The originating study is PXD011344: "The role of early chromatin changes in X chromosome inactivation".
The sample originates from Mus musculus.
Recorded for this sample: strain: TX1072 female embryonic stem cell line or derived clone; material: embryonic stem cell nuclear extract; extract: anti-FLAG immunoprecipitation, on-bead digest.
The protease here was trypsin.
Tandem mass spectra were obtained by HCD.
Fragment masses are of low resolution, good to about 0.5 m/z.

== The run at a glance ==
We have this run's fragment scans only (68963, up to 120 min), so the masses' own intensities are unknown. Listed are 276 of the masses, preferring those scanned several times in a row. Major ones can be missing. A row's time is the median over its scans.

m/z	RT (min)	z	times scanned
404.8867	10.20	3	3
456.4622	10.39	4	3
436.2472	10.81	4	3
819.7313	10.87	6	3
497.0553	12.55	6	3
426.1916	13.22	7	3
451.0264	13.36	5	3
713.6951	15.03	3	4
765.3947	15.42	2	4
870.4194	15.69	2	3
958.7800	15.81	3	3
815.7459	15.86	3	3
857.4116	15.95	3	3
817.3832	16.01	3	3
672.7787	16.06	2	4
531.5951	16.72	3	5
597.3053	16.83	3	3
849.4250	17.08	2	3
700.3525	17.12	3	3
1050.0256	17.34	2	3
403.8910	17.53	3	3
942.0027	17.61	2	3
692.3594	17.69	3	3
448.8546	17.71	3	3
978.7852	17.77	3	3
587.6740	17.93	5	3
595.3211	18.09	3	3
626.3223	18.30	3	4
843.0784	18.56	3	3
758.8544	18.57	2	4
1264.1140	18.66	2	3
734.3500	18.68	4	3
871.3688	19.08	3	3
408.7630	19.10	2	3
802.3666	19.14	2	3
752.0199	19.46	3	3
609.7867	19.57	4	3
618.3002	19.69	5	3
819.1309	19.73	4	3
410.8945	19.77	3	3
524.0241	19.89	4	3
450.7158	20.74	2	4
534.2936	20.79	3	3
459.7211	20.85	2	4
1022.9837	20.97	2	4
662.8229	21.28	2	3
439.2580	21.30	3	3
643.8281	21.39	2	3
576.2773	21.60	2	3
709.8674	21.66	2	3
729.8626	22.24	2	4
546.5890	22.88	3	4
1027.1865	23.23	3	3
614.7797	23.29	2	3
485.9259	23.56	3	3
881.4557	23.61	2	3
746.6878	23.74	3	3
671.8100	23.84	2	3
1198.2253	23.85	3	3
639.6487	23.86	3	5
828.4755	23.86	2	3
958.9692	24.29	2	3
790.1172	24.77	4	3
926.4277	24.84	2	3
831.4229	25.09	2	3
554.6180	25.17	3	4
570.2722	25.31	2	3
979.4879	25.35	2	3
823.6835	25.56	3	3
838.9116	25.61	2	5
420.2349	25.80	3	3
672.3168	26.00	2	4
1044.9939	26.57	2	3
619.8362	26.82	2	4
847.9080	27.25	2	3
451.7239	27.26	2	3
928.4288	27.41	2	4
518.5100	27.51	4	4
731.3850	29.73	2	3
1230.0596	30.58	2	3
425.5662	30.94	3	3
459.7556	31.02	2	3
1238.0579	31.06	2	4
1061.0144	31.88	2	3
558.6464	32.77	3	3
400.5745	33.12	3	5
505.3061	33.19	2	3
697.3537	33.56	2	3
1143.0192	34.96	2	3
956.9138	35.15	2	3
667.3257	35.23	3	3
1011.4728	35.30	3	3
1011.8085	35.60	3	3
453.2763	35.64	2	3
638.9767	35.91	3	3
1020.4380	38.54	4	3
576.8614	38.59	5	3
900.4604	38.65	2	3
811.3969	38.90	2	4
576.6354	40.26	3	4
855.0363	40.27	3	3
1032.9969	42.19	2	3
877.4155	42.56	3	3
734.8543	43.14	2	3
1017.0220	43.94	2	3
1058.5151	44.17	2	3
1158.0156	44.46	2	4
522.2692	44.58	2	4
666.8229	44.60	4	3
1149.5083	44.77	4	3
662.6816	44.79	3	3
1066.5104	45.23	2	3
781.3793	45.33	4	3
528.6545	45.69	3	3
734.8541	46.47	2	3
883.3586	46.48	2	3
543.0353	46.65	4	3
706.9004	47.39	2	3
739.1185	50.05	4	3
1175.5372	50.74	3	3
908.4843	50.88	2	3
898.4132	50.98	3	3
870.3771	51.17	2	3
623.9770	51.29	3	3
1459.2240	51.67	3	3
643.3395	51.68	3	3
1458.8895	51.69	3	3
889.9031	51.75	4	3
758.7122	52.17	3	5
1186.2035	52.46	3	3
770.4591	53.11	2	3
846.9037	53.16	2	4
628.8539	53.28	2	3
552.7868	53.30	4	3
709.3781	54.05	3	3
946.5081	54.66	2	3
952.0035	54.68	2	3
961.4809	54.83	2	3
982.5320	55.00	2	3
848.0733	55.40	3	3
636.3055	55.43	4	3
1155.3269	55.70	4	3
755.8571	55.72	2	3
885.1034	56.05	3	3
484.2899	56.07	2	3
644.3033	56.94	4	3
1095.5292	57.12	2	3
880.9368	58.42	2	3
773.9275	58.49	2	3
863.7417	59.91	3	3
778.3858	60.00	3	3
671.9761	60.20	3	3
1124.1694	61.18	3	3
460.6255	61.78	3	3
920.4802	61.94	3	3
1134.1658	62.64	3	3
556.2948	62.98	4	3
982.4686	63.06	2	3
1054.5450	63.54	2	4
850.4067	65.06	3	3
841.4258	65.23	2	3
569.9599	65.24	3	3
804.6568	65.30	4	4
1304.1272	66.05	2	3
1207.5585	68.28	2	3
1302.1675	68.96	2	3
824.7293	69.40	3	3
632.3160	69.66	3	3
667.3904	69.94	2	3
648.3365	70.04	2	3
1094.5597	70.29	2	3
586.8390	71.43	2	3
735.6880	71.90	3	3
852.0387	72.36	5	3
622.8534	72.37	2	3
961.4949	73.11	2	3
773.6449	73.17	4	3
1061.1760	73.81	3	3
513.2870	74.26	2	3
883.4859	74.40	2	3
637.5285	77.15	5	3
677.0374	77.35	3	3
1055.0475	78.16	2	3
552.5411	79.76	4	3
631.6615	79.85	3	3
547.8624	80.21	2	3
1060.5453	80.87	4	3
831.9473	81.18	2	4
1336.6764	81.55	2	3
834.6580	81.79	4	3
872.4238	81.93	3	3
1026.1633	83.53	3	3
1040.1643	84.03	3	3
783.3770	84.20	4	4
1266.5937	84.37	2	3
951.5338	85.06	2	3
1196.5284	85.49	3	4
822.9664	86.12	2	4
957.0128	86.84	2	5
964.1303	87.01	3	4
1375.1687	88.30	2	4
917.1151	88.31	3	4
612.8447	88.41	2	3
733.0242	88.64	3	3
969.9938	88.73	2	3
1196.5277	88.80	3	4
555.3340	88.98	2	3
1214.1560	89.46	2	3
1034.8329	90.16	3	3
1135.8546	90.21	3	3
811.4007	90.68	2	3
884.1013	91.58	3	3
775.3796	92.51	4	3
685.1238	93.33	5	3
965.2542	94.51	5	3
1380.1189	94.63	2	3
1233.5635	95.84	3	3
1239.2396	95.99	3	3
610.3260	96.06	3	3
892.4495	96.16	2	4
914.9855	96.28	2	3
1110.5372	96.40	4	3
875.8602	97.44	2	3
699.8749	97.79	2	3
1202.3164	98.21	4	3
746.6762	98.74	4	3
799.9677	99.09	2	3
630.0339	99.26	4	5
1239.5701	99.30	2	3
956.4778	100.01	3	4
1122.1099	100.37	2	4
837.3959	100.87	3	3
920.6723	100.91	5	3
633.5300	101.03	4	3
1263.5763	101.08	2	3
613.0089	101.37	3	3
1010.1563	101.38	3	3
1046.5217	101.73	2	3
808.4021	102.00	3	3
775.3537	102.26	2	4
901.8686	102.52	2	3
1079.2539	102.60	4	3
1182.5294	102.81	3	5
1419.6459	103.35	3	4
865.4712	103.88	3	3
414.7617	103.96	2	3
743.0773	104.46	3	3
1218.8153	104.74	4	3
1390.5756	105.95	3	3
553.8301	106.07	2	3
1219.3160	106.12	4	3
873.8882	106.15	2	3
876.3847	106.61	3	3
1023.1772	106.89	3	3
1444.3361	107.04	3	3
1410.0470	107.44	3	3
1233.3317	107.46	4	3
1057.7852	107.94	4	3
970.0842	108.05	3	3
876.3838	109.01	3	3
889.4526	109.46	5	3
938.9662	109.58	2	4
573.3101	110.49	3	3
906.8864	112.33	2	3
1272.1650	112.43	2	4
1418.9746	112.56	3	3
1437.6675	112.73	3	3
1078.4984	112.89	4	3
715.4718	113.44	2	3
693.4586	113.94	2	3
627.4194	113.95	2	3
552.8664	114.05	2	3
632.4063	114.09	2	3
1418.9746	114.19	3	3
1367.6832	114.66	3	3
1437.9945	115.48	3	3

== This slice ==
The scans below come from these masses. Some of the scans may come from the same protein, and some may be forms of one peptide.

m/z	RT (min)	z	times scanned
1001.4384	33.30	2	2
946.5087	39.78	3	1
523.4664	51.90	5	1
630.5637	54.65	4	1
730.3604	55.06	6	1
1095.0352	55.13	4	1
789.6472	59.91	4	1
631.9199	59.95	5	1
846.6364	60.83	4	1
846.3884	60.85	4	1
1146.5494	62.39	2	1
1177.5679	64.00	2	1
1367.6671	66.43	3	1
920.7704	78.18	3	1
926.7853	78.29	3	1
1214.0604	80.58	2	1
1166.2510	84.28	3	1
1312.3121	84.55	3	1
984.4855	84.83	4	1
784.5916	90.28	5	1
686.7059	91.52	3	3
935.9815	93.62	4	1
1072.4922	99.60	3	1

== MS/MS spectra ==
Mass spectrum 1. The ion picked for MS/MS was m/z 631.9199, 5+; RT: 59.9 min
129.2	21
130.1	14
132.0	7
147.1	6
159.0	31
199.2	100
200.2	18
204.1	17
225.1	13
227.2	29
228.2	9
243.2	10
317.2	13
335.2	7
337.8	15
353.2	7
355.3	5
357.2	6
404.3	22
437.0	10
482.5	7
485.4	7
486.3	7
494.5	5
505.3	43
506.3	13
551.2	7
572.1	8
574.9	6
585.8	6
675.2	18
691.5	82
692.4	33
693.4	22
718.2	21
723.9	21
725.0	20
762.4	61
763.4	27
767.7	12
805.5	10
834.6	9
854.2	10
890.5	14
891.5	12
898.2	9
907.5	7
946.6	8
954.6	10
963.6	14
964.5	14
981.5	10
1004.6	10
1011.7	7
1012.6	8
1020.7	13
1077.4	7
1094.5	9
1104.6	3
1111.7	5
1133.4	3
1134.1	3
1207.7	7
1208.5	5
Assigned peaks: 147.1 y1 | 204.1 y2 | 317.2 y3 | 404.3 y4 | 505.3 y5 | 691.5 y6 | 762.4 y7 | 890.5 y8 | 1004.6 y9 | 227.2 b2 | 355.3 b3 | 805.5 b7 | 963.6 b9 | 482.5 b9^2+ | 1207.7 b11 | 718.2 b19^3+ | 129.2 y1-18 | 199.2 a2 | 946.6 b17-18^2+ or b9-17 | 159.0 imm W | 506.3 y5 M+1 | 692.4 y6 M+1 | 763.4 y7 M+1 | 1208.5 b11 M+1
Interpretation: LIQSHPESAEDLKEKCTELNQAWTSLGK
Confidence: confident
Protein: Spectrin alpha chain, non-erythrocytic 1 (Sptan1, P16546)

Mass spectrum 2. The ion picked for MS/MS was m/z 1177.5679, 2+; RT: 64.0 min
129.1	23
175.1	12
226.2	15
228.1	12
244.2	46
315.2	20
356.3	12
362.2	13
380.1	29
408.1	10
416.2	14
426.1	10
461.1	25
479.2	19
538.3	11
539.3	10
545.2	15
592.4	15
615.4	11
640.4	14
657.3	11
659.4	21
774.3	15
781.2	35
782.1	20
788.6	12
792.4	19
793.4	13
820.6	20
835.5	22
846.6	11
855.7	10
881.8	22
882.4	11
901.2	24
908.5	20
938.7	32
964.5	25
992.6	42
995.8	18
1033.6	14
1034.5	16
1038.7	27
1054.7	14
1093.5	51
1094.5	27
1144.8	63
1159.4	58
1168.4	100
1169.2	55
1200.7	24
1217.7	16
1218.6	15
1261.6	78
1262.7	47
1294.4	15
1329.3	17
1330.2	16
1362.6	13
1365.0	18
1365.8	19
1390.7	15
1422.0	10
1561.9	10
Assigned peaks: 244.2 y2 | 315.2 y3 | 416.2 y4 | 659.4 y6 | 992.6 y9 | 1261.6 y12 | 1390.7 y13 | 938.7 y17^2+ | 1038.7 y19^2+ | 380.1 b3 | 479.2 b4 | 592.4 b5 | 835.5 b7 | 964.5 b8 | 1093.5 b9 | 1362.6 b12 | 129.1 y1-18 | 226.2 y2-18 | 362.2 b3-18 | 461.1 b4-18 | 1168.4 precursor-18^2+ | 1094.5 b9 M+1 | 1262.7 y12 M+1
Interpretation: YDTVLKDEEPGDGLYGWTAPK
Confidence: confident
Protein: G patch domain-containing protein 1 (Gpatch1, Q9DBM1)

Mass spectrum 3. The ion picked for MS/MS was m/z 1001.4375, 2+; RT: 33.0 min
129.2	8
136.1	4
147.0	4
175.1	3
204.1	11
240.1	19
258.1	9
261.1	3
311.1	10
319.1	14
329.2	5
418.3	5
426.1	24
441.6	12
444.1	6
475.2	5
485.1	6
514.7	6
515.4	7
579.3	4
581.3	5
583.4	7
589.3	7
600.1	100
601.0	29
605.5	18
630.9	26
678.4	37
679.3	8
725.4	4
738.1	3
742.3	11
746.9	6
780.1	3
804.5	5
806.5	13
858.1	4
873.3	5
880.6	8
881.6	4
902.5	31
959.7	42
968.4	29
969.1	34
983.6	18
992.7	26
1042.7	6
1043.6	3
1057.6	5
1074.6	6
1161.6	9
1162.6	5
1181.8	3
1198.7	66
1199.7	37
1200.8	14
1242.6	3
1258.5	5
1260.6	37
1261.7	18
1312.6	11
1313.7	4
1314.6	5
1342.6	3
Assigned peaks: 147.0 y1 | 204.1 y2 | 319.1 y3 | 418.3 y4 | 581.3 y5 | 678.4 y6 | 806.5 y7 | 1074.6 y9 | 1161.6 y10 | 1260.6 y11 | 630.9 y11^2+ | 780.1 y13^2+ | 258.1 b2 | 329.2 b3 | 444.1 b4 | 742.3 b6 | 129.2 y1-18 | 1057.6 y9-17 | 1242.6 y11-18 | 240.1 b2-18 | 311.1 b3-18 | 426.1 b4-18 | 589.3 b5-18 | 725.4 b6-17 | 579.3 a5 | 992.7 precursor-18^2+ | 136.1 imm Y | 679.3 y6 M+1 | 1162.6 y10 M+1 | 1261.7 y11 M+1
Interpretation: EQADYC(diox)VSHMKPYVDGK
Confidence: fairly confident
Protein: Spectrin alpha chain, non-erythrocytic 1 (Sptan1, P16546)

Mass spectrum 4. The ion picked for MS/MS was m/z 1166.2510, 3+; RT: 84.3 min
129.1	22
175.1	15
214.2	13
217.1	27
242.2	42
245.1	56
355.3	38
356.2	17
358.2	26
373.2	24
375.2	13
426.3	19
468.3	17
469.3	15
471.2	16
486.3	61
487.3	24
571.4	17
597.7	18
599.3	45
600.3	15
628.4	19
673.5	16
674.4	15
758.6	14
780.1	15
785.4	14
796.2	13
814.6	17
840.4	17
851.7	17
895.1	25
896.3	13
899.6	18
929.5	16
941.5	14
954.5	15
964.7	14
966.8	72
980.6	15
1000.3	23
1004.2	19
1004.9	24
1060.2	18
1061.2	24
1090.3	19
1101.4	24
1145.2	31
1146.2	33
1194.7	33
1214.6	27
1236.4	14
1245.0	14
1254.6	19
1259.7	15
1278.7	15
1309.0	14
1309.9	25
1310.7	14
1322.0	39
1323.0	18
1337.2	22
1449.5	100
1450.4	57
Assigned peaks: 840.4 y8 | 1194.7 y11 | 758.6 y14^2+ | 851.7 y16^2+ | 895.1 y17^2+ | 1000.3 y19^2+ | 1322.0 y25^2+ | 1449.5 y28^2+ | 966.8 y28^3+ | 1004.2 y29^3+ | 245.1 b2 | 358.2 b3 | 486.3 b4 | 599.3 b5 | 941.5 b9 | 129.1 y1-18 | 468.3 b4-18 | 571.4 a5 | 217.1 a2 or y2-17 | 487.3 b4 M+1 | 600.3 b5 M+1
Interpretation: MLIQLPSASQSQVNPLSSVSCMPTRPPGPEESK picked at isotope +1
Confidence: tentative
Competing matches: MLIQLPSASQSQVN(deam)PLSSVSCMPTRPPGPEESK [doubtful]; MLIQLPSASQSQ(deam)VNPLSSVSCMPTRPPGPEESK [doubtful]
Deamidation and a 13C precursor both add about 1 Da.
Protein: Synaptojanin-1 (Synj1, Q8CHC4)

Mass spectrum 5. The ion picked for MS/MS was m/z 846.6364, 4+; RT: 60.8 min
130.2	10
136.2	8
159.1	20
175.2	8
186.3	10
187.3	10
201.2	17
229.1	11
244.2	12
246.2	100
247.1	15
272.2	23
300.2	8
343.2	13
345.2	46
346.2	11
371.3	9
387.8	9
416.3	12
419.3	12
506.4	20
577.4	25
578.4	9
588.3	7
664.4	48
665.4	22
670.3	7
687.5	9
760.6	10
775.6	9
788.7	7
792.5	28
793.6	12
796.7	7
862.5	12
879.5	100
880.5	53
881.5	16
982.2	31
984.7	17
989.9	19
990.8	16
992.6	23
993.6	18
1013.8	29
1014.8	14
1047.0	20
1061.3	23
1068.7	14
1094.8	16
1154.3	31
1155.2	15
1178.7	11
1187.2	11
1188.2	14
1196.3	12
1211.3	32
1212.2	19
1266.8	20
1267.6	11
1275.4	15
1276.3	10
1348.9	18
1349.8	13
Assigned peaks: 175.2 y1 | 272.2 y2 | 419.3 y3 | 506.4 y4 | 577.4 y5 | 664.4 y6 | 792.5 y7 | 879.5 y8 | 992.6 y9 | 1178.7 y10 | 796.7 y14^2+ | 982.2 y17^2+ | 1061.3 y19^2+ | 1154.3 y21^2+ | 1211.3 y22^2+ | 1047.0 y29^3+ | 246.2 b2 | 345.2 b3 | 416.3 b4 | 588.3 b6 | 687.5 b7 | 862.5 y8-17 | 1266.8 y23-18^2+ | 229.1 b2-17 | 670.3 b7-17 | 159.1 imm W | 578.4 y5 M+1 | 665.4 y6 M+1 | 793.6 y7 M+1 | 880.5 y8 M+1 | 993.6 y9 M+1
Interpretation: MNVAGDVFQN(deam)GESAPHHNPDSWISQSASFPR
Confidence: tentative
Competing matches: MNVAGDVFQNGESAPHHN(deam)PDSWISQSASFPR [doubtful]; MNVAGDVFQNGESAPHHNPDSWISQSASFPR picked at isotope +1 [doubtful]; MNVAGDVFQ(deam)NGESAPHHNPDSWISQSASFPR [doubtful]
Protein: Zinc finger MYM-type protein 2 (Zmym2, Q9CU65)

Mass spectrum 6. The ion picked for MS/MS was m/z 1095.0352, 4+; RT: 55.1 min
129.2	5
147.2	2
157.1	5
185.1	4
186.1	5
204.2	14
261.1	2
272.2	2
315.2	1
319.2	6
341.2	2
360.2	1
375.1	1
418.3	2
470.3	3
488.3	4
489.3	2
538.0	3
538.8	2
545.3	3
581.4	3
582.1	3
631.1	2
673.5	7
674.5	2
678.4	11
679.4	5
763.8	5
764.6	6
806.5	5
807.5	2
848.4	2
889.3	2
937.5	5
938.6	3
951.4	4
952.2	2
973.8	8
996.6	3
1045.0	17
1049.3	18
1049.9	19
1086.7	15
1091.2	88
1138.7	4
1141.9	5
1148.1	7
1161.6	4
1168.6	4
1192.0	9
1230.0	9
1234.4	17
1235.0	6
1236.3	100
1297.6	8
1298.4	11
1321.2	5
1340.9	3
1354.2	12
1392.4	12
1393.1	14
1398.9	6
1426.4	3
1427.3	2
Compared with scan 3, this peptide measures about 2375.25 Da heavier. Recurring here: scan 3's y1, y2, y3, y4, y6, y7 and y10.
Assigned peaks: 147.2 y1 | 204.2 y2 | 319.2 y3 | 418.3 y4 | 678.4 y6 | 806.5 y7 | 937.5 y8 | 538.0 y9^2+ | 1161.6 y10 | 763.8 y13^2+ | 1297.6 y33^3+ | 185.1 b2 | 272.2 b3 | 488.3 b5 | 545.3 b6 | 673.5 b7 | 1426.4 b25^2+ | 1234.4 b32^3+ | 129.2 y1-18 | 186.1 y2-18 | 470.3 b5-18 | 157.1 a2 | 1230.0 y31-18^3+ or y31-17^3+ | 1392.4 b36^3+ or y36-18^3+ | 674.5 b7 M+1 | 679.4 y6 M+1 | 807.5 y7 M+1 | 938.6 y8 M+1
Interpretation: ALSSEGKPYVTKEELYQNLTREQADYCVSHMKPYVDGK
Confidence: confident
Protein: Spectrin alpha chain, non-erythrocytic 1 (Sptan1, P16546)

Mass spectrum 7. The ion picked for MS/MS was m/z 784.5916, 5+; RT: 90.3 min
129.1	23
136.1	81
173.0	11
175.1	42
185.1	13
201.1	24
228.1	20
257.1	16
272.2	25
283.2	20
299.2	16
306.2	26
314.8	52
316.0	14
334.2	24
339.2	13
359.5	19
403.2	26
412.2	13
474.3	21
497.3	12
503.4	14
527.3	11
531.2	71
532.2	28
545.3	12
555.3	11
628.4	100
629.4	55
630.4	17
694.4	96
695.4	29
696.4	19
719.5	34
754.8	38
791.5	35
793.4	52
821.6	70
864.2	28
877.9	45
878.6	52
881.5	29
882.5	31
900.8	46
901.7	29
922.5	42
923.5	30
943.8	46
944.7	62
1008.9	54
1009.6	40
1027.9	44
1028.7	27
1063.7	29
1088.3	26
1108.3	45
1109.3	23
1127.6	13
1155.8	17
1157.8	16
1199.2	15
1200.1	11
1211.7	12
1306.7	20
Assigned peaks: 175.1 y1 | 272.2 y2 | 403.2 y3 | 474.3 y4 | 531.2 y5 | 694.4 y6 | 793.4 y7 | 922.5 y8 | 1306.7 y11 | 882.5 b8 | 821.6 b15^2+ | 877.9 b16^2+ | 943.8 b17^2+ | 1108.3 b20^2+ | 1157.8 b21^2+ | 339.2 b3-18 | 136.1 imm Y | 532.2 y5 M+1 | 923.5 y8 M+1
Interpretation: LKDINKVAEDLESEGLMAEEVQAVQQQEVYGAMPR picked at isotope +1
Confidence: fairly confident
Protein: Spectrin alpha chain, non-erythrocytic 1 (Sptan1, P16546)

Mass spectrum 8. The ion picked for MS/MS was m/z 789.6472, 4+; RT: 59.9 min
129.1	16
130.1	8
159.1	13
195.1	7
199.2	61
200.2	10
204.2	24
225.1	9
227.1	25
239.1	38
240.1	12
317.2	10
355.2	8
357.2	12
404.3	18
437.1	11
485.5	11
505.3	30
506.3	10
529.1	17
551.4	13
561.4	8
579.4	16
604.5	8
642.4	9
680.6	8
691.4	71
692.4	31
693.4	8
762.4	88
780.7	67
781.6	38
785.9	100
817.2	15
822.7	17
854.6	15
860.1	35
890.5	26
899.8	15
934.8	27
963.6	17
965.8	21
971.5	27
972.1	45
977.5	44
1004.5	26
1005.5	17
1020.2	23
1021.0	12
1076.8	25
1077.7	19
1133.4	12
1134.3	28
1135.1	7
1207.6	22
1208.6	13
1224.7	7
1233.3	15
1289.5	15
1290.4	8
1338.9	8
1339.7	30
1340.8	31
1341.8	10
The same neutral mass as scan 1, at another charge and at about the same time. Recurring here: that scan's y2, y3, y4, y5, y6, y7, y8 and y9.
Assigned peaks: 204.2 y2 | 317.2 y3 | 404.3 y4 | 505.3 y5 | 691.4 y6 | 762.4 y7 | 890.5 y8 | 1004.5 y9 | 854.6 y15^2+ | 1289.5 y23^2+ | 860.1 y23^3+ | 977.5 y26^3+ | 227.1 b2 | 355.2 b3 | 579.4 b5 | 963.6 b9 | 1207.6 b11 | 604.5 b11^2+ | 1020.2 b18^2+ | 680.6 b18^3+ | 1076.8 b19^2+ | 1233.3 b22^2+ | 822.7 b22^3+ | 129.1 y1-18 | 561.4 b5-18 | 199.2 a2 | 551.4 a5 | 159.1 imm W | 506.3 y5 M+1 | 692.4 y6 M+1 | 1005.5 y9 M+1 | 1208.6 b11 M+1
Interpretation: LIQSHPESAEDLKEKCTELNQAWTSLGK
Confidence: confident
Protein: Spectrin alpha chain, non-erythrocytic 1 (Sptan1, P16546)

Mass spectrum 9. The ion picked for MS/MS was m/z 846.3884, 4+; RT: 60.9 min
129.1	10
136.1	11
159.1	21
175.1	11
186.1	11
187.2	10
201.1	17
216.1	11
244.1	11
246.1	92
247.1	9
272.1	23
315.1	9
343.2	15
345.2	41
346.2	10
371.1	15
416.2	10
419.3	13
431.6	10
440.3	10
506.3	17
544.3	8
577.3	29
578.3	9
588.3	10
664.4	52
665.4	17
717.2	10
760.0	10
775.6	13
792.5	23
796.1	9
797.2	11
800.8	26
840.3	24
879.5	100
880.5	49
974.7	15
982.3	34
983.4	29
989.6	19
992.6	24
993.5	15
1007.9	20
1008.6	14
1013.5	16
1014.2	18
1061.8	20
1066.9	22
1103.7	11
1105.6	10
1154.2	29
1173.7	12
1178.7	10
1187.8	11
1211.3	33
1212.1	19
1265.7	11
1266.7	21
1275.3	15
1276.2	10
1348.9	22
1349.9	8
Assigned peaks: 175.1 y1 | 272.1 y2 | 419.3 y3 | 506.3 y4 | 577.3 y5 | 664.4 y6 | 792.5 y7 | 879.5 y8 | 440.3 y8^2+ | 992.6 y9 | 1178.7 y10 | 1265.7 y11 | 982.3 y17^2+ | 1154.2 y21^2+ | 1211.3 y22^2+ | 1275.3 y23^2+ | 1348.9 y24^2+ | 246.1 b2 | 345.2 b3 | 416.2 b4 | 588.3 b6 | 159.1 imm W | 578.3 y5 M+1 | 665.4 y6 M+1 | 880.5 y8 M+1 | 993.5 y9 M+1
Interpretation: MNVAGDVFQNGESAPHHNPDSWISQSASFPR
Confidence: confident
Protein: Zinc finger MYM-type protein 2 (Zmym2, Q9CU65)

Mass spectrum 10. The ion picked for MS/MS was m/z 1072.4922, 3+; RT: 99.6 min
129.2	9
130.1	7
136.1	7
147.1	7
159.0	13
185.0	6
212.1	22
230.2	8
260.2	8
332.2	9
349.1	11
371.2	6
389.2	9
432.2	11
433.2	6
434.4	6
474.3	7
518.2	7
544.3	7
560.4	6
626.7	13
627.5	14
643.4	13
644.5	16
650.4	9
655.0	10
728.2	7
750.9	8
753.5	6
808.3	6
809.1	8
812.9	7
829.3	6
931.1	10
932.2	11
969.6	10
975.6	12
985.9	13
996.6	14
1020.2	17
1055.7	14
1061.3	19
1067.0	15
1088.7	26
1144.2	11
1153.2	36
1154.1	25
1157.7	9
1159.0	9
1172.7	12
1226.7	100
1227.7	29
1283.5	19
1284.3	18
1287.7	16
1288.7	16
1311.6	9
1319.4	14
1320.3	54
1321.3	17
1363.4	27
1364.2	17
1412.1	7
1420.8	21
Assigned peaks: 147.1 y1 | 260.2 y2 | 389.2 y3 | 518.2 y4 | 1288.7 y11 | 1088.7 y19^2+ | 1153.2 y20^2+ | 1226.7 y21^2+ | 1319.4 y22^2+ | 1363.4 y23^2+ | 1020.2 y26^3+ | 230.2 b3 | 129.2 y1-18 | 371.2 y3-18 | 1144.2 y20-18^2+ | 212.1 b3-18 | 474.3 b5-17 | 560.4 b6-18 | 349.1 a4
Interpretation: ASAFNSWFENAEEDLTDPVRCN(deam)SLEEIK
Confidence: tentative
Competing matches: ASAFNSWFEN(deam)AEEDLTDPVRCNSLEEIK [doubtful]; ASAFNSWFENAEEDLTDPVRCNSLEEIK picked at isotope +1 [doubtful]
Protein: Spectrin alpha chain, non-erythrocytic 1 (Sptan1, P16546), if the peptide is right

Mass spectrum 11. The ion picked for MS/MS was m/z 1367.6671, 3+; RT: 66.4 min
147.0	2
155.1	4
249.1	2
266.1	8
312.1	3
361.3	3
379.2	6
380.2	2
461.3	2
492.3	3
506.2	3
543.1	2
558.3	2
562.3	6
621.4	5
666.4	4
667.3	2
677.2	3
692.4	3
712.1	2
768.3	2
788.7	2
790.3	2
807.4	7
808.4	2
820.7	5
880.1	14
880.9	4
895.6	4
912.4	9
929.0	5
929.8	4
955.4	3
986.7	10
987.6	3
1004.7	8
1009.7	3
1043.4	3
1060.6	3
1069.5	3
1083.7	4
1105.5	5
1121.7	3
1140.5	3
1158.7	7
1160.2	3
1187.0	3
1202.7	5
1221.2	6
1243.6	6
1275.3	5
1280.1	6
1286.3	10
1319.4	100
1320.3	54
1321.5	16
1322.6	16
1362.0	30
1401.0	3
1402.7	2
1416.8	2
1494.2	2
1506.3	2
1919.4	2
Assigned peaks: 147.0 y1 | 461.3 y4 | 562.3 y5 | 1069.5 y10 | 1187.0 y22^2+ | 1321.5 y24^2+ | 266.1 b2 | 379.2 b3 | 492.3 b4 | 621.4 b5 | 692.4 b6 | 929.0 b16^2+ | 986.7 b17^2+ | 1401.0 b25^2+ | 1286.3 b35^3+ | 1319.4 b36^3+ | 249.1 b2-17 | 361.3 b3-18 | 790.3 b7-17 | 1060.6 b10-18 | 1919.4 b35-18^2+ | 1362.0 precursor-18^3+ | 380.2 b3 M+1
Interpretation: HQLLEADISAHEDRLKDLNSQADSLMTSSAFDTSQVK
Confidence: confident
Protein: Spectrin alpha chain, non-erythrocytic 1 (Sptan1, P16546)

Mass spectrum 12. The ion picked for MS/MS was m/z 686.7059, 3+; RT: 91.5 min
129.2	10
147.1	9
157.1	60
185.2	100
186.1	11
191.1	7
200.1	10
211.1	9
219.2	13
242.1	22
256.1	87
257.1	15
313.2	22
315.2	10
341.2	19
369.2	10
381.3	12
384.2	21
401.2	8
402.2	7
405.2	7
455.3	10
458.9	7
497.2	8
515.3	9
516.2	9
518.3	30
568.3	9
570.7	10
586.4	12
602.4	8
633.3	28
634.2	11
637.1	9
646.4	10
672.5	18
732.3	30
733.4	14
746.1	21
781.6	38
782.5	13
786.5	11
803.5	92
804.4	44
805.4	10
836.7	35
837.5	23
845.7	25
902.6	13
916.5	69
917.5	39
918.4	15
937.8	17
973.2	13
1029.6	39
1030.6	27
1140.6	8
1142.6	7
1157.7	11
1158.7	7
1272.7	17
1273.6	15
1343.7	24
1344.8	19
Assigned peaks: 147.1 y1 | 381.3 y3 | 191.1 y3^2+ | 518.3 y4 | 633.3 y5 | 732.3 y6 | 803.5 y7 | 916.5 y8 | 458.9 y8^2+ | 1157.7 y10 | 1272.7 y11 | 637.1 y11^2+ | 1343.7 y12 | 672.5 y12^2+ | 746.1 y13^2+ | 781.6 y14^2+ | 845.7 y15^2+ | 937.8 y17^2+ | 973.2 y18^2+ | 185.2 b2 | 256.1 b3 | 369.2 b4 | 497.2 b5 | 568.3 b6 | 786.5 b8 | 1142.6 b11 | 200.1 y2-18 | 1140.6 y10-17 | 157.1 a2 | 341.2 a4 | 515.3 y9^2+ or b10^2+ | 1029.6 y9 or b10 | 634.2 y5 M+1 | 733.4 y6 M+1 | 804.4 y7 M+1 | 917.5 y8 M+1 | 1158.7 y10 M+1 | 1273.6 y11 M+1 | 1344.8 y12 M+1
Interpretation: IAALQAFADQLIAVDHYAK
Confidence: confident
Protein: Spectrin alpha chain, non-erythrocytic 1 (Sptan1, P16546)

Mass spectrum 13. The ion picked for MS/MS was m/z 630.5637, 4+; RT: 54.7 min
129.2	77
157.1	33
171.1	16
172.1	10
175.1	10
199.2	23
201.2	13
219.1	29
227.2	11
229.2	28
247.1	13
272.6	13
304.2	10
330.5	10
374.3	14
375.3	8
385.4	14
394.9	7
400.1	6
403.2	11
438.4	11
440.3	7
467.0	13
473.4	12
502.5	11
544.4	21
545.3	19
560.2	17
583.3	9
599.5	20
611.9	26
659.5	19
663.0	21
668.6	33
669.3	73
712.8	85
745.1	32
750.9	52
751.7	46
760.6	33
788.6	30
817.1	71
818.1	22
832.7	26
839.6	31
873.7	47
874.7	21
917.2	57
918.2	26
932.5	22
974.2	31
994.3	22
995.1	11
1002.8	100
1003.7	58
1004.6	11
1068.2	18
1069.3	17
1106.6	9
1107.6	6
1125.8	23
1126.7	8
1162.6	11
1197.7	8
Assigned peaks: 175.1 y1 | 374.3 y3 | 473.4 y4 | 544.4 y5 | 659.5 y6 | 330.5 y6^2+ | 394.9 y7^2+ | 438.4 y8^2+ | 932.5 y9 | 467.0 y9^2+ | 502.5 y10^2+ | 1106.6 y11 | 760.6 y15^2+ | 817.1 y16^2+ | 873.7 y17^2+ | 917.2 y18^2+ | 611.9 y18^3+ | 974.2 y19^2+ | 1002.8 y20^2+ | 1068.2 y21^2+ | 712.8 y21^3+ | 1125.8 y22^2+ | 750.9 y22^3+ | 157.1 b2 | 385.4 b4 | 229.2 y2-17 | 129.2 a2 | 663.0 b13-18^2+ or y20-18^3+ | 788.6 y7 or y23^3+ | 1107.6 y11 M+1
Interpretation: GVIDMGNSLIERGACAGSEDAVKAR
Confidence: confident
Protein: Spectrin alpha chain, non-erythrocytic 1 (Sptan1, P16546)

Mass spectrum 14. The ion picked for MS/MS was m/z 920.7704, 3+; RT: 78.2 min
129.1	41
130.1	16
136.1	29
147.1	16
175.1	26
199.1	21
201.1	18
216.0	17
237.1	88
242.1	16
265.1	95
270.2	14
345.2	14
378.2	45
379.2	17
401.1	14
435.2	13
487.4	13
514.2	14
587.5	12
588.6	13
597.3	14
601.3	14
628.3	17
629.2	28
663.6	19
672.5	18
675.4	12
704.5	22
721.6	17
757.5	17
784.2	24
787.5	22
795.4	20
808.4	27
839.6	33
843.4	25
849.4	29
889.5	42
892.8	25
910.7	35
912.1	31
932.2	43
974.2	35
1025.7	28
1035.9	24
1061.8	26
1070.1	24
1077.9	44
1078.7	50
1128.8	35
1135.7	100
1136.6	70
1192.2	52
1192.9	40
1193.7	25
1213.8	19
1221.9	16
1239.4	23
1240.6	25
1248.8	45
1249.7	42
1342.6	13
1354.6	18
Assigned peaks: 175.1 y1 | 932.2 y8 | 1061.8 y9 | 839.6 y15^2+ | 1077.9 y20^2+ | 1135.7 y21^2+ | 757.5 y21^3+ | 1192.2 y22^2+ | 795.4 y22^3+ | 1248.8 y23^2+ | 265.1 b2 | 378.2 b3 | 1070.1 b20-18^2+ | 237.1 a2 | 136.1 imm Y
Interpretation: TYLLDGSCMVEESGTLESQLEATKR
Confidence: fairly confident
Protein: Spectrin alpha chain, non-erythrocytic 1 (Sptan1, P16546)

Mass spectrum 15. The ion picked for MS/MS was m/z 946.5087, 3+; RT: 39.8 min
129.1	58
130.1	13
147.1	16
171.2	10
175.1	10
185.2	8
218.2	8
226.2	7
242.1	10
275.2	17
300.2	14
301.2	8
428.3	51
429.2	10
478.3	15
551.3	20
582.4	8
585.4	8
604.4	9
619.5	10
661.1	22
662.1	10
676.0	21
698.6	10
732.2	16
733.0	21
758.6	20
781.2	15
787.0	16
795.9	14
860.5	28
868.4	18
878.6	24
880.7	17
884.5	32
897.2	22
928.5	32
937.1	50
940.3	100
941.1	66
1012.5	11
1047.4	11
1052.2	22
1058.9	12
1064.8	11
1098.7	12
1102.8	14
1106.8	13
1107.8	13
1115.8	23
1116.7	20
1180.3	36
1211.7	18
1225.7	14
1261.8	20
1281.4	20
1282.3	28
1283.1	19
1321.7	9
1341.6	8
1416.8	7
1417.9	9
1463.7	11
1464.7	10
Assigned peaks: 147.1 y1 | 860.5 y9 | 1107.8 y21^2+ | 242.1 b2 | 619.5 b11^2+ | 676.0 b12^2+ | 129.1 y1-18 | 226.2 y2-18 | 585.4 y6-17 | 1098.7 y21-18^2+
Interpretation: KIIPTAVTM(ox)EHISEKVSPSGNISSAPK
Confidence: tentative
Protein: SUN domain-containing protein 3 (Sun3, Q5SS91), if the peptide is right

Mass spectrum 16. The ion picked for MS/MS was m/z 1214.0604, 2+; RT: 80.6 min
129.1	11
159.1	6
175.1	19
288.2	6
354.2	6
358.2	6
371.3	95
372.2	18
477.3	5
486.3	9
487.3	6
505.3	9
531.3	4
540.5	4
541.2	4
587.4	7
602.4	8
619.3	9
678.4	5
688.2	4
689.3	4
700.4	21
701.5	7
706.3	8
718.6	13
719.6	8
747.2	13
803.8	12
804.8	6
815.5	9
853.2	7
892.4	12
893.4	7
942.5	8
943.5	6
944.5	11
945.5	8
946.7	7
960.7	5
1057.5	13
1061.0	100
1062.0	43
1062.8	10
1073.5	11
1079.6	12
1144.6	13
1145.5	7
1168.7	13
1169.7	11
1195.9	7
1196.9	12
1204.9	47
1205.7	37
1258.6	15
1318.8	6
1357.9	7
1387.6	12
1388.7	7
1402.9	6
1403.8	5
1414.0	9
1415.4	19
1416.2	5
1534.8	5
Assigned peaks: 175.1 y1 | 371.3 y3 | 486.3 y4 | 587.4 y5 | 700.4 y6 | 815.5 y7 | 944.5 y8 | 1073.5 y9 | 1144.6 y10 | 1258.6 y11 | 1387.6 y12 | 1534.8 y13 | 358.2 b4 | 505.3 b5 | 619.3 b6 | 706.3 b7 | 892.4 b8 | 1168.7 b10 | 354.2 y3-17 | 602.4 b6-17 | 688.2 b7-18 | 477.3 a5 | 678.4 a7 | 1204.9 precursor-18^2+ | 159.1 imm W | 372.2 y3 M+1 | 701.5 y6 M+1 | 893.4 b8 M+1 | 945.5 y8 M+1 | 1145.5 y10 M+1 | 1169.7 b10 M+1 | 1388.7 y12 M+1
Interpretation: KASAFNSWFENAEEDLTDPVR picked at isotope +1
Confidence: leaning
Protein: Spectrin alpha chain, non-erythrocytic 1 (Sptan1, P16546), if the peptide is right

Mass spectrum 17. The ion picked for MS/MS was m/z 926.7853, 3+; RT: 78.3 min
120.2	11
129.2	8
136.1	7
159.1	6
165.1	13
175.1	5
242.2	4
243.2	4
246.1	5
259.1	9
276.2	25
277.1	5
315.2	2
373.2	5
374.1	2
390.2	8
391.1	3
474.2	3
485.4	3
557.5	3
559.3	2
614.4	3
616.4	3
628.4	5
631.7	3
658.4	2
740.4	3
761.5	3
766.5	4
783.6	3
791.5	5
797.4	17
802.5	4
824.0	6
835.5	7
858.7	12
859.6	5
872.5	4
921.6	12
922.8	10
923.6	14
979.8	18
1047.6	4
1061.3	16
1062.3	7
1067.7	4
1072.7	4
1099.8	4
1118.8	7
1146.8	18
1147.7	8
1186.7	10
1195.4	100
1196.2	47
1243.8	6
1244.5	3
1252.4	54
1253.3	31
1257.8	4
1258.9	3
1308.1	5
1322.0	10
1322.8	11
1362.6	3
Assigned peaks: 175.1 y1 | 246.1 y2 | 761.5 y6 | 766.5 y12^2+ | 858.7 y14^2+ | 979.8 y16^2+ | 1061.3 y17^2+ | 1146.8 y19^2+ | 1195.4 y20^2+ | 797.4 y20^3+ | 1252.4 y21^2+ | 276.2 b2 | 390.2 b3 | 658.4 b6 | 1244.5 y10-17 | 259.1 b2-17 | 373.2 b3-17 | 136.1 imm Y | 159.1 imm W | 391.1 b3 M+1
Interpretation: FQNPGNYLELANRFPQQAWEEAR
Confidence: confident
Protein: S phase cyclin A-associated protein in the ER (Scaper, F8VQ70)

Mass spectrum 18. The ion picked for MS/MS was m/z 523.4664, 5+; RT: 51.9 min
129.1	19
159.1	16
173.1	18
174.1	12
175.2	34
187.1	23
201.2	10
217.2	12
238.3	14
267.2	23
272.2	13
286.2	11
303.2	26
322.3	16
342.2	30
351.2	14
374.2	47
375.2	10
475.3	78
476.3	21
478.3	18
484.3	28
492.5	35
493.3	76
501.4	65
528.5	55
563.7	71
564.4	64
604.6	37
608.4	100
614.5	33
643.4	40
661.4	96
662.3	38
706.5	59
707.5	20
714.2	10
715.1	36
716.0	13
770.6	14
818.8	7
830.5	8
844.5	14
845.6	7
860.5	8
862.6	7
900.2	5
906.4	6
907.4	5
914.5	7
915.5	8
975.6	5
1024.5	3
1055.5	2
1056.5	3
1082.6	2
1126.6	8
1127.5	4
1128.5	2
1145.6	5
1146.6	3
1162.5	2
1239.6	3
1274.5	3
Assigned peaks: 175.2 y1 | 303.2 y2 | 374.2 y3 | 475.3 y4 | 238.3 y4^2+ | 661.4 y6 | 975.6 y9 | 715.1 y20^3+ | 1145.6 y21^2+ | 267.2 b2 | 1055.5 b9 | 528.5 b9^2+ | 1126.6 b10 | 563.7 b10^2+ | 1239.6 b11 | 706.5 b13^2+ | 770.6 b14^2+ | 286.2 y2-17 | 643.4 y6-18 | 844.5 y8-17 | 1056.5 y10-18 | 375.2 y3 M+1 | 476.3 y4 M+1 | 662.3 y6 M+1 | 845.6 y8-17 M+1 | 1127.5 b10 M+1
Interpretation: HEGFERDLAALGDKVNSLGETAQR
Confidence: confident
Protein: Spectrin alpha chain, non-erythrocytic 1 (Sptan1, P16546)

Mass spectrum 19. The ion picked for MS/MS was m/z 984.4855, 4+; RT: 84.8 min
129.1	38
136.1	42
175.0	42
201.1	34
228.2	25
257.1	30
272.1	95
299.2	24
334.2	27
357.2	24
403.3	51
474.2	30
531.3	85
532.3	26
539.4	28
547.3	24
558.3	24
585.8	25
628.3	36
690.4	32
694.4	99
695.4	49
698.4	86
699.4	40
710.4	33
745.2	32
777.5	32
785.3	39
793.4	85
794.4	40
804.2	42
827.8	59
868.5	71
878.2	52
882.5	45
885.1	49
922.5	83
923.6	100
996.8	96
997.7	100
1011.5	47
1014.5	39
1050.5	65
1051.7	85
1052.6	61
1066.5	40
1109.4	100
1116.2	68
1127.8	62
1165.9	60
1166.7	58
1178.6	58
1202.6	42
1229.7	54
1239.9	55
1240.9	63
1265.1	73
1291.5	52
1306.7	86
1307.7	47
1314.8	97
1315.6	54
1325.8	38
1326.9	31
Assigned peaks: 175.0 y1 | 272.1 y2 | 403.3 y3 | 474.2 y4 | 531.3 y5 | 694.4 y6 | 793.4 y7 | 922.5 y8 | 1050.5 y9 | 1178.6 y10 | 1306.7 y11 | 357.2 b3 | 882.5 b8 | 1011.5 b9 | 878.2 b16^2+ | 1051.7 b19^2+ | 1116.2 b20^2+ | 1165.9 b21^2+ | 1229.7 b22^2+ | 1265.1 b23^2+ | 1314.8 b24^2+ | 136.1 imm Y | 532.3 y5 M+1 | 695.4 y6 M+1 | 794.4 y7 M+1 | 1307.7 y11 M+1
Interpretation: LKDINKVAEDLESEGLM(ox)AEEVQAVQQQEVYGAMPR picked at isotope +1
Confidence: fairly confident
Protein: Spectrin alpha chain, non-erythrocytic 1 (Sptan1, P16546)

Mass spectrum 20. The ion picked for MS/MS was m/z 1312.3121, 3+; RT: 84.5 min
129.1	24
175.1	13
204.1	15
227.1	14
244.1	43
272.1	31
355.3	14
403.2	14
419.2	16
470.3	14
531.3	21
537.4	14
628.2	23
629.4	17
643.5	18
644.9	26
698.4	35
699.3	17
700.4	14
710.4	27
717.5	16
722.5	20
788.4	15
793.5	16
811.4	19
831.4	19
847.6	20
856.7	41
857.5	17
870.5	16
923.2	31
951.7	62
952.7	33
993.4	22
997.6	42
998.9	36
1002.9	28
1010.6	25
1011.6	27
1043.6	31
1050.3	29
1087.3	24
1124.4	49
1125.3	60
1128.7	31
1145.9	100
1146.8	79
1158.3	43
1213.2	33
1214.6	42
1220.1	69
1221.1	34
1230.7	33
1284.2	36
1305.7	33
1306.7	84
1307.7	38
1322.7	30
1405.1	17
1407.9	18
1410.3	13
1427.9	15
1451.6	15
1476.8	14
Assigned peaks: 175.1 y1 | 272.1 y2 | 403.2 y3 | 531.3 y5 | 1050.3 y9 | 1306.7 y11 | 1476.8 y13 | 1405.1 y25^2+ | 470.3 b4 | 811.4 b7 | 1011.6 b9 | 951.7 b17^2+ | 1427.9 a13 | 793.5 y7 or b7-18 | 1307.7 y11 M+1
Interpretation: LKDINKVAEDLESEGLM(ox)AEEVQAVQQQEVYGAMPR picked at isotope +1
Confidence: fairly confident
Protein: Spectrin alpha chain, non-erythrocytic 1 (Sptan1, P16546)

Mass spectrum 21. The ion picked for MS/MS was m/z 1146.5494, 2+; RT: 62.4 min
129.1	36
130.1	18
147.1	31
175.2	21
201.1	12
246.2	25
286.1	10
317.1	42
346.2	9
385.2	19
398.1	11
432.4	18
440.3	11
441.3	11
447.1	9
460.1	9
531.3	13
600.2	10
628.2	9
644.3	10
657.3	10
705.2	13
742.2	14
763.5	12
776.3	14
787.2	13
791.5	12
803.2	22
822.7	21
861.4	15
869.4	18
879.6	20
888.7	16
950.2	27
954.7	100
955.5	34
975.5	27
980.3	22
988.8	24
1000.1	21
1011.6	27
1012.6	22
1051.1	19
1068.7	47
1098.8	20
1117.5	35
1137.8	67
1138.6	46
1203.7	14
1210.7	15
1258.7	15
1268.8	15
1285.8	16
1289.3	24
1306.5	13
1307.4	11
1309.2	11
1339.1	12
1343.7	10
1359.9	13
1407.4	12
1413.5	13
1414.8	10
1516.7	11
Compared with scan 13, this peptide measures about 227.14 Da lighter. Shared peaks include scan 13's b4. Moved by the same mass: that scan's y3 to 147.1 (y1 here), y4 to 246.2 (y2 here), y5 to 317.1 (y3 here), y6 to 432.4 (y4 here), y9 to 705.2 (y7 here).
Assigned peaks: 147.1 y1 | 246.2 y2 | 317.1 y3 | 432.4 y4 | 705.2 y7 | 776.3 y8 | 954.7 y19^2+ | 1068.7 y21^2+ | 385.2 b4 | 1516.7 b15 | 861.4 y9-18 | 869.4 b9-18 | 129.1 a2 | 1137.8 precursor-18^2+
Interpretation: GVIDMGNSLIERGACAGSEDAVK
Confidence: confident
Protein: Spectrin alpha chain, non-erythrocytic 1 (Sptan1, P16546)

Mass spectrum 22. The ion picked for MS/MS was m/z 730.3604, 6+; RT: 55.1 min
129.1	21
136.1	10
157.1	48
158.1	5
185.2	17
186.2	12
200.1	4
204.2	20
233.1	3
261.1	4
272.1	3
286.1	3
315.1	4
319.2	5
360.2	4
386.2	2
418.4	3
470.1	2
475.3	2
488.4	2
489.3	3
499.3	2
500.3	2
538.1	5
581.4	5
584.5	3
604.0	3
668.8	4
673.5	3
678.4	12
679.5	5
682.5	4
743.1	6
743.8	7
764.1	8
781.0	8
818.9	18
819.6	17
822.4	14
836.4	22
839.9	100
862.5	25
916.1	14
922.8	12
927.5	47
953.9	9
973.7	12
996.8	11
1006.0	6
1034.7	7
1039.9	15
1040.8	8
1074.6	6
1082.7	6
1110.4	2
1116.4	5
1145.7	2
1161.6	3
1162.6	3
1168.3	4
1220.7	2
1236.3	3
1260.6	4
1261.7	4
Same neutral mass as scan 6, at another charge and at about the same time. The peaks in common include that scan's b5, b7, y2, y3, y4, y6, y10 and y13^2+.
Assigned peaks: 204.2 y2 | 319.2 y3 | 418.4 y4 | 678.4 y6 | 1074.6 y9 | 1161.6 y10 | 1260.6 y11 | 682.5 y12^2+ | 764.1 y13^2+ | 818.9 y21^3+ | 916.1 y23^3+ | 996.8 y25^3+ | 185.2 b2 | 272.1 b3 | 488.4 b5 | 673.5 b7 | 1261.7 b12 | 129.1 y1-18 | 157.1 a2 | 1039.9 b27^3+ or y26^3+ | 136.1 imm Y | 679.5 y6 M+1
Interpretation: ALSSEGKPYVTKEELYQNLTREQADYCVSHMKPYVDGK
Confidence: confident
Protein: Spectrin alpha chain, non-erythrocytic 1 (Sptan1, P16546)

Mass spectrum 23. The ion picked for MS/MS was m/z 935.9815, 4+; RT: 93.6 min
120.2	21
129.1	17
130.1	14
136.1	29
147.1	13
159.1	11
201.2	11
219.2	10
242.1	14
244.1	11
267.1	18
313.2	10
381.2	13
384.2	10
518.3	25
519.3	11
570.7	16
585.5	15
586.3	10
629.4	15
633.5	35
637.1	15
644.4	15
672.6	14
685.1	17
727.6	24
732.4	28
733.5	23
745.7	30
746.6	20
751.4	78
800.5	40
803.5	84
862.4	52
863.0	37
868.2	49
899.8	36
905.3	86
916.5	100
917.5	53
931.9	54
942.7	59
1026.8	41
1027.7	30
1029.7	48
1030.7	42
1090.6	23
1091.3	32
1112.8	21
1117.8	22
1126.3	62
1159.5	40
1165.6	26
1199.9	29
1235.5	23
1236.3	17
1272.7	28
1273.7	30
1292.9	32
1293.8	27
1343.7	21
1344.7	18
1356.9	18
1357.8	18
Relative to scan 12, this peptide measures about 1682.80 Da heavier. Recurring here: scan 12's y5, y6, y7, y8, y11, y11^2+, y12 and y12^2+.
Assigned peaks: 147.1 y1 | 381.2 y3 | 518.3 y4 | 633.5 y5 | 732.4 y6 | 803.5 y7 | 916.5 y8 | 1029.7 y9 | 1272.7 y11 | 637.1 y11^2+ | 1343.7 y12 | 672.6 y12^2+ | 267.1 b2 | 644.4 b5 | 585.5 b10^2+ | 1026.8 b18^2+ | 685.1 b18^3+ | 1090.6 b19^2+ | 727.6 b19^3+ | 1126.3 b20^2+ | 751.4 b20^3+ | 1199.9 b21^2+ | 800.5 b21^3+ | 1235.5 b22^2+ | 1292.9 b23^2+ | 862.4 b23^3+ | 1356.9 b24^2+ | 905.3 b24^3+ | 942.7 b25^3+ | 129.1 y1-18 | 201.2 y2-17 | 931.9 precursor-18^4+ | 120.2 imm F | 136.1 imm Y | 519.3 y4 M+1 | 917.5 y8 M+1 | 1344.7 y12 M+1
Interpretation: HEDFDKAINVQEEKIAALQAFADQLIAVDHYAK
Confidence: confident
Protein: Spectrin alpha chain, non-erythrocytic 1 (Sptan1, P16546)

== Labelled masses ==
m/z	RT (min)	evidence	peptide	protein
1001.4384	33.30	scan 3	EQADYC(diox)VSHMKPYVDGK	Sptan1
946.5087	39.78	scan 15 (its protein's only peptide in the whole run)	KIIPTAVTM(ox)EHISEKVSPSGNISSAPK (uncertain)	Sun3, if the peptide is right (rests on one peptide)
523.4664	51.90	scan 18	HEGFERDLAALGDKVNSLGETAQR	Sptan1
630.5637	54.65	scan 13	GVIDMGNSLIERGACAGSEDAVKAR	Sptan1
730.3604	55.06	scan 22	ALSSEGKPYVTKEELYQNLTREQADYCVSHMKPYVDGK	Sptan1
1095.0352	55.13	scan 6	ALSSEGKPYVTKEELYQNLTREQADYCVSHMKPYVDGK	Sptan1
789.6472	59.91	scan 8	LIQSHPESAEDLKEKCTELNQAWTSLGK	Sptan1
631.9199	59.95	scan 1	LIQSHPESAEDLKEKCTELNQAWTSLGK	Sptan1
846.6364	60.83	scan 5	MNVAGDVFQN(deam)GESAPHHNPDSWISQSASFPR (modification uncertain)	Zmym2
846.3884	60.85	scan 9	MNVAGDVFQNGESAPHHNPDSWISQSASFPR	Zmym2
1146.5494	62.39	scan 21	GVIDMGNSLIERGACAGSEDAVK	Sptan1
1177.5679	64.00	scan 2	YDTVLKDEEPGDGLYGWTAPK	Gpatch1
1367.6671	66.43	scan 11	HQLLEADISAHEDRLKDLNSQADSLMTSSAFDTSQVK	Sptan1
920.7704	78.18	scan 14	TYLLDGSCMVEESGTLESQLEATKR	Sptan1
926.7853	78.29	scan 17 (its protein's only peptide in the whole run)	FQNPGNYLELANRFPQQAWEEAR	Scaper (rests on one peptide)
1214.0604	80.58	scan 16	KASAFNSWFENAEEDLTDPVR picked at isotope +1 (uncertain)	Sptan1, if the peptide is right
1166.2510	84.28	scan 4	MLIQLPSASQSQVNPLSSVSCMPTRPPGPEESK picked at isotope +1 (uncertain)	Synj1
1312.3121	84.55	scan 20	LKDINKVAEDLESEGLM(ox)AEEVQAVQQQEVYGAMPR picked at isotope +1	Sptan1
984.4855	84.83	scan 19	LKDINKVAEDLESEGLM(ox)AEEVQAVQQQEVYGAMPR picked at isotope +1	Sptan1
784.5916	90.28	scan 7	LKDINKVAEDLESEGLMAEEVQAVQQQEVYGAMPR picked at isotope +1	Sptan1
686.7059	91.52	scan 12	IAALQAFADQLIAVDHYAK	Sptan1
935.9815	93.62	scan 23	HEDFDKAINVQEEKIAALQAFADQLIAVDHYAK	Sptan1
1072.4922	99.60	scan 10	ASAFNSWFENAEEDLTDPVRCN(deam)SLEEIK (only a guess)	Sptan1, if the peptide is right

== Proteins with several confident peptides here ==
- Scans 1, 3, 6, 7, 8, 11, 12, 13, 14, 18, 19, 20, 21, 22 and 23: 11 peptides of Spectrin alpha chain, non-erythrocytic 1 (Sptan1, P16546). These scans cover residues 1147-1181, 1275-1326, 1487-1519, 1608-1632, 1700-1736, 2226-2250 and 2415-2452 of its 2472 residues. Scans 10 and 16 may belong here too.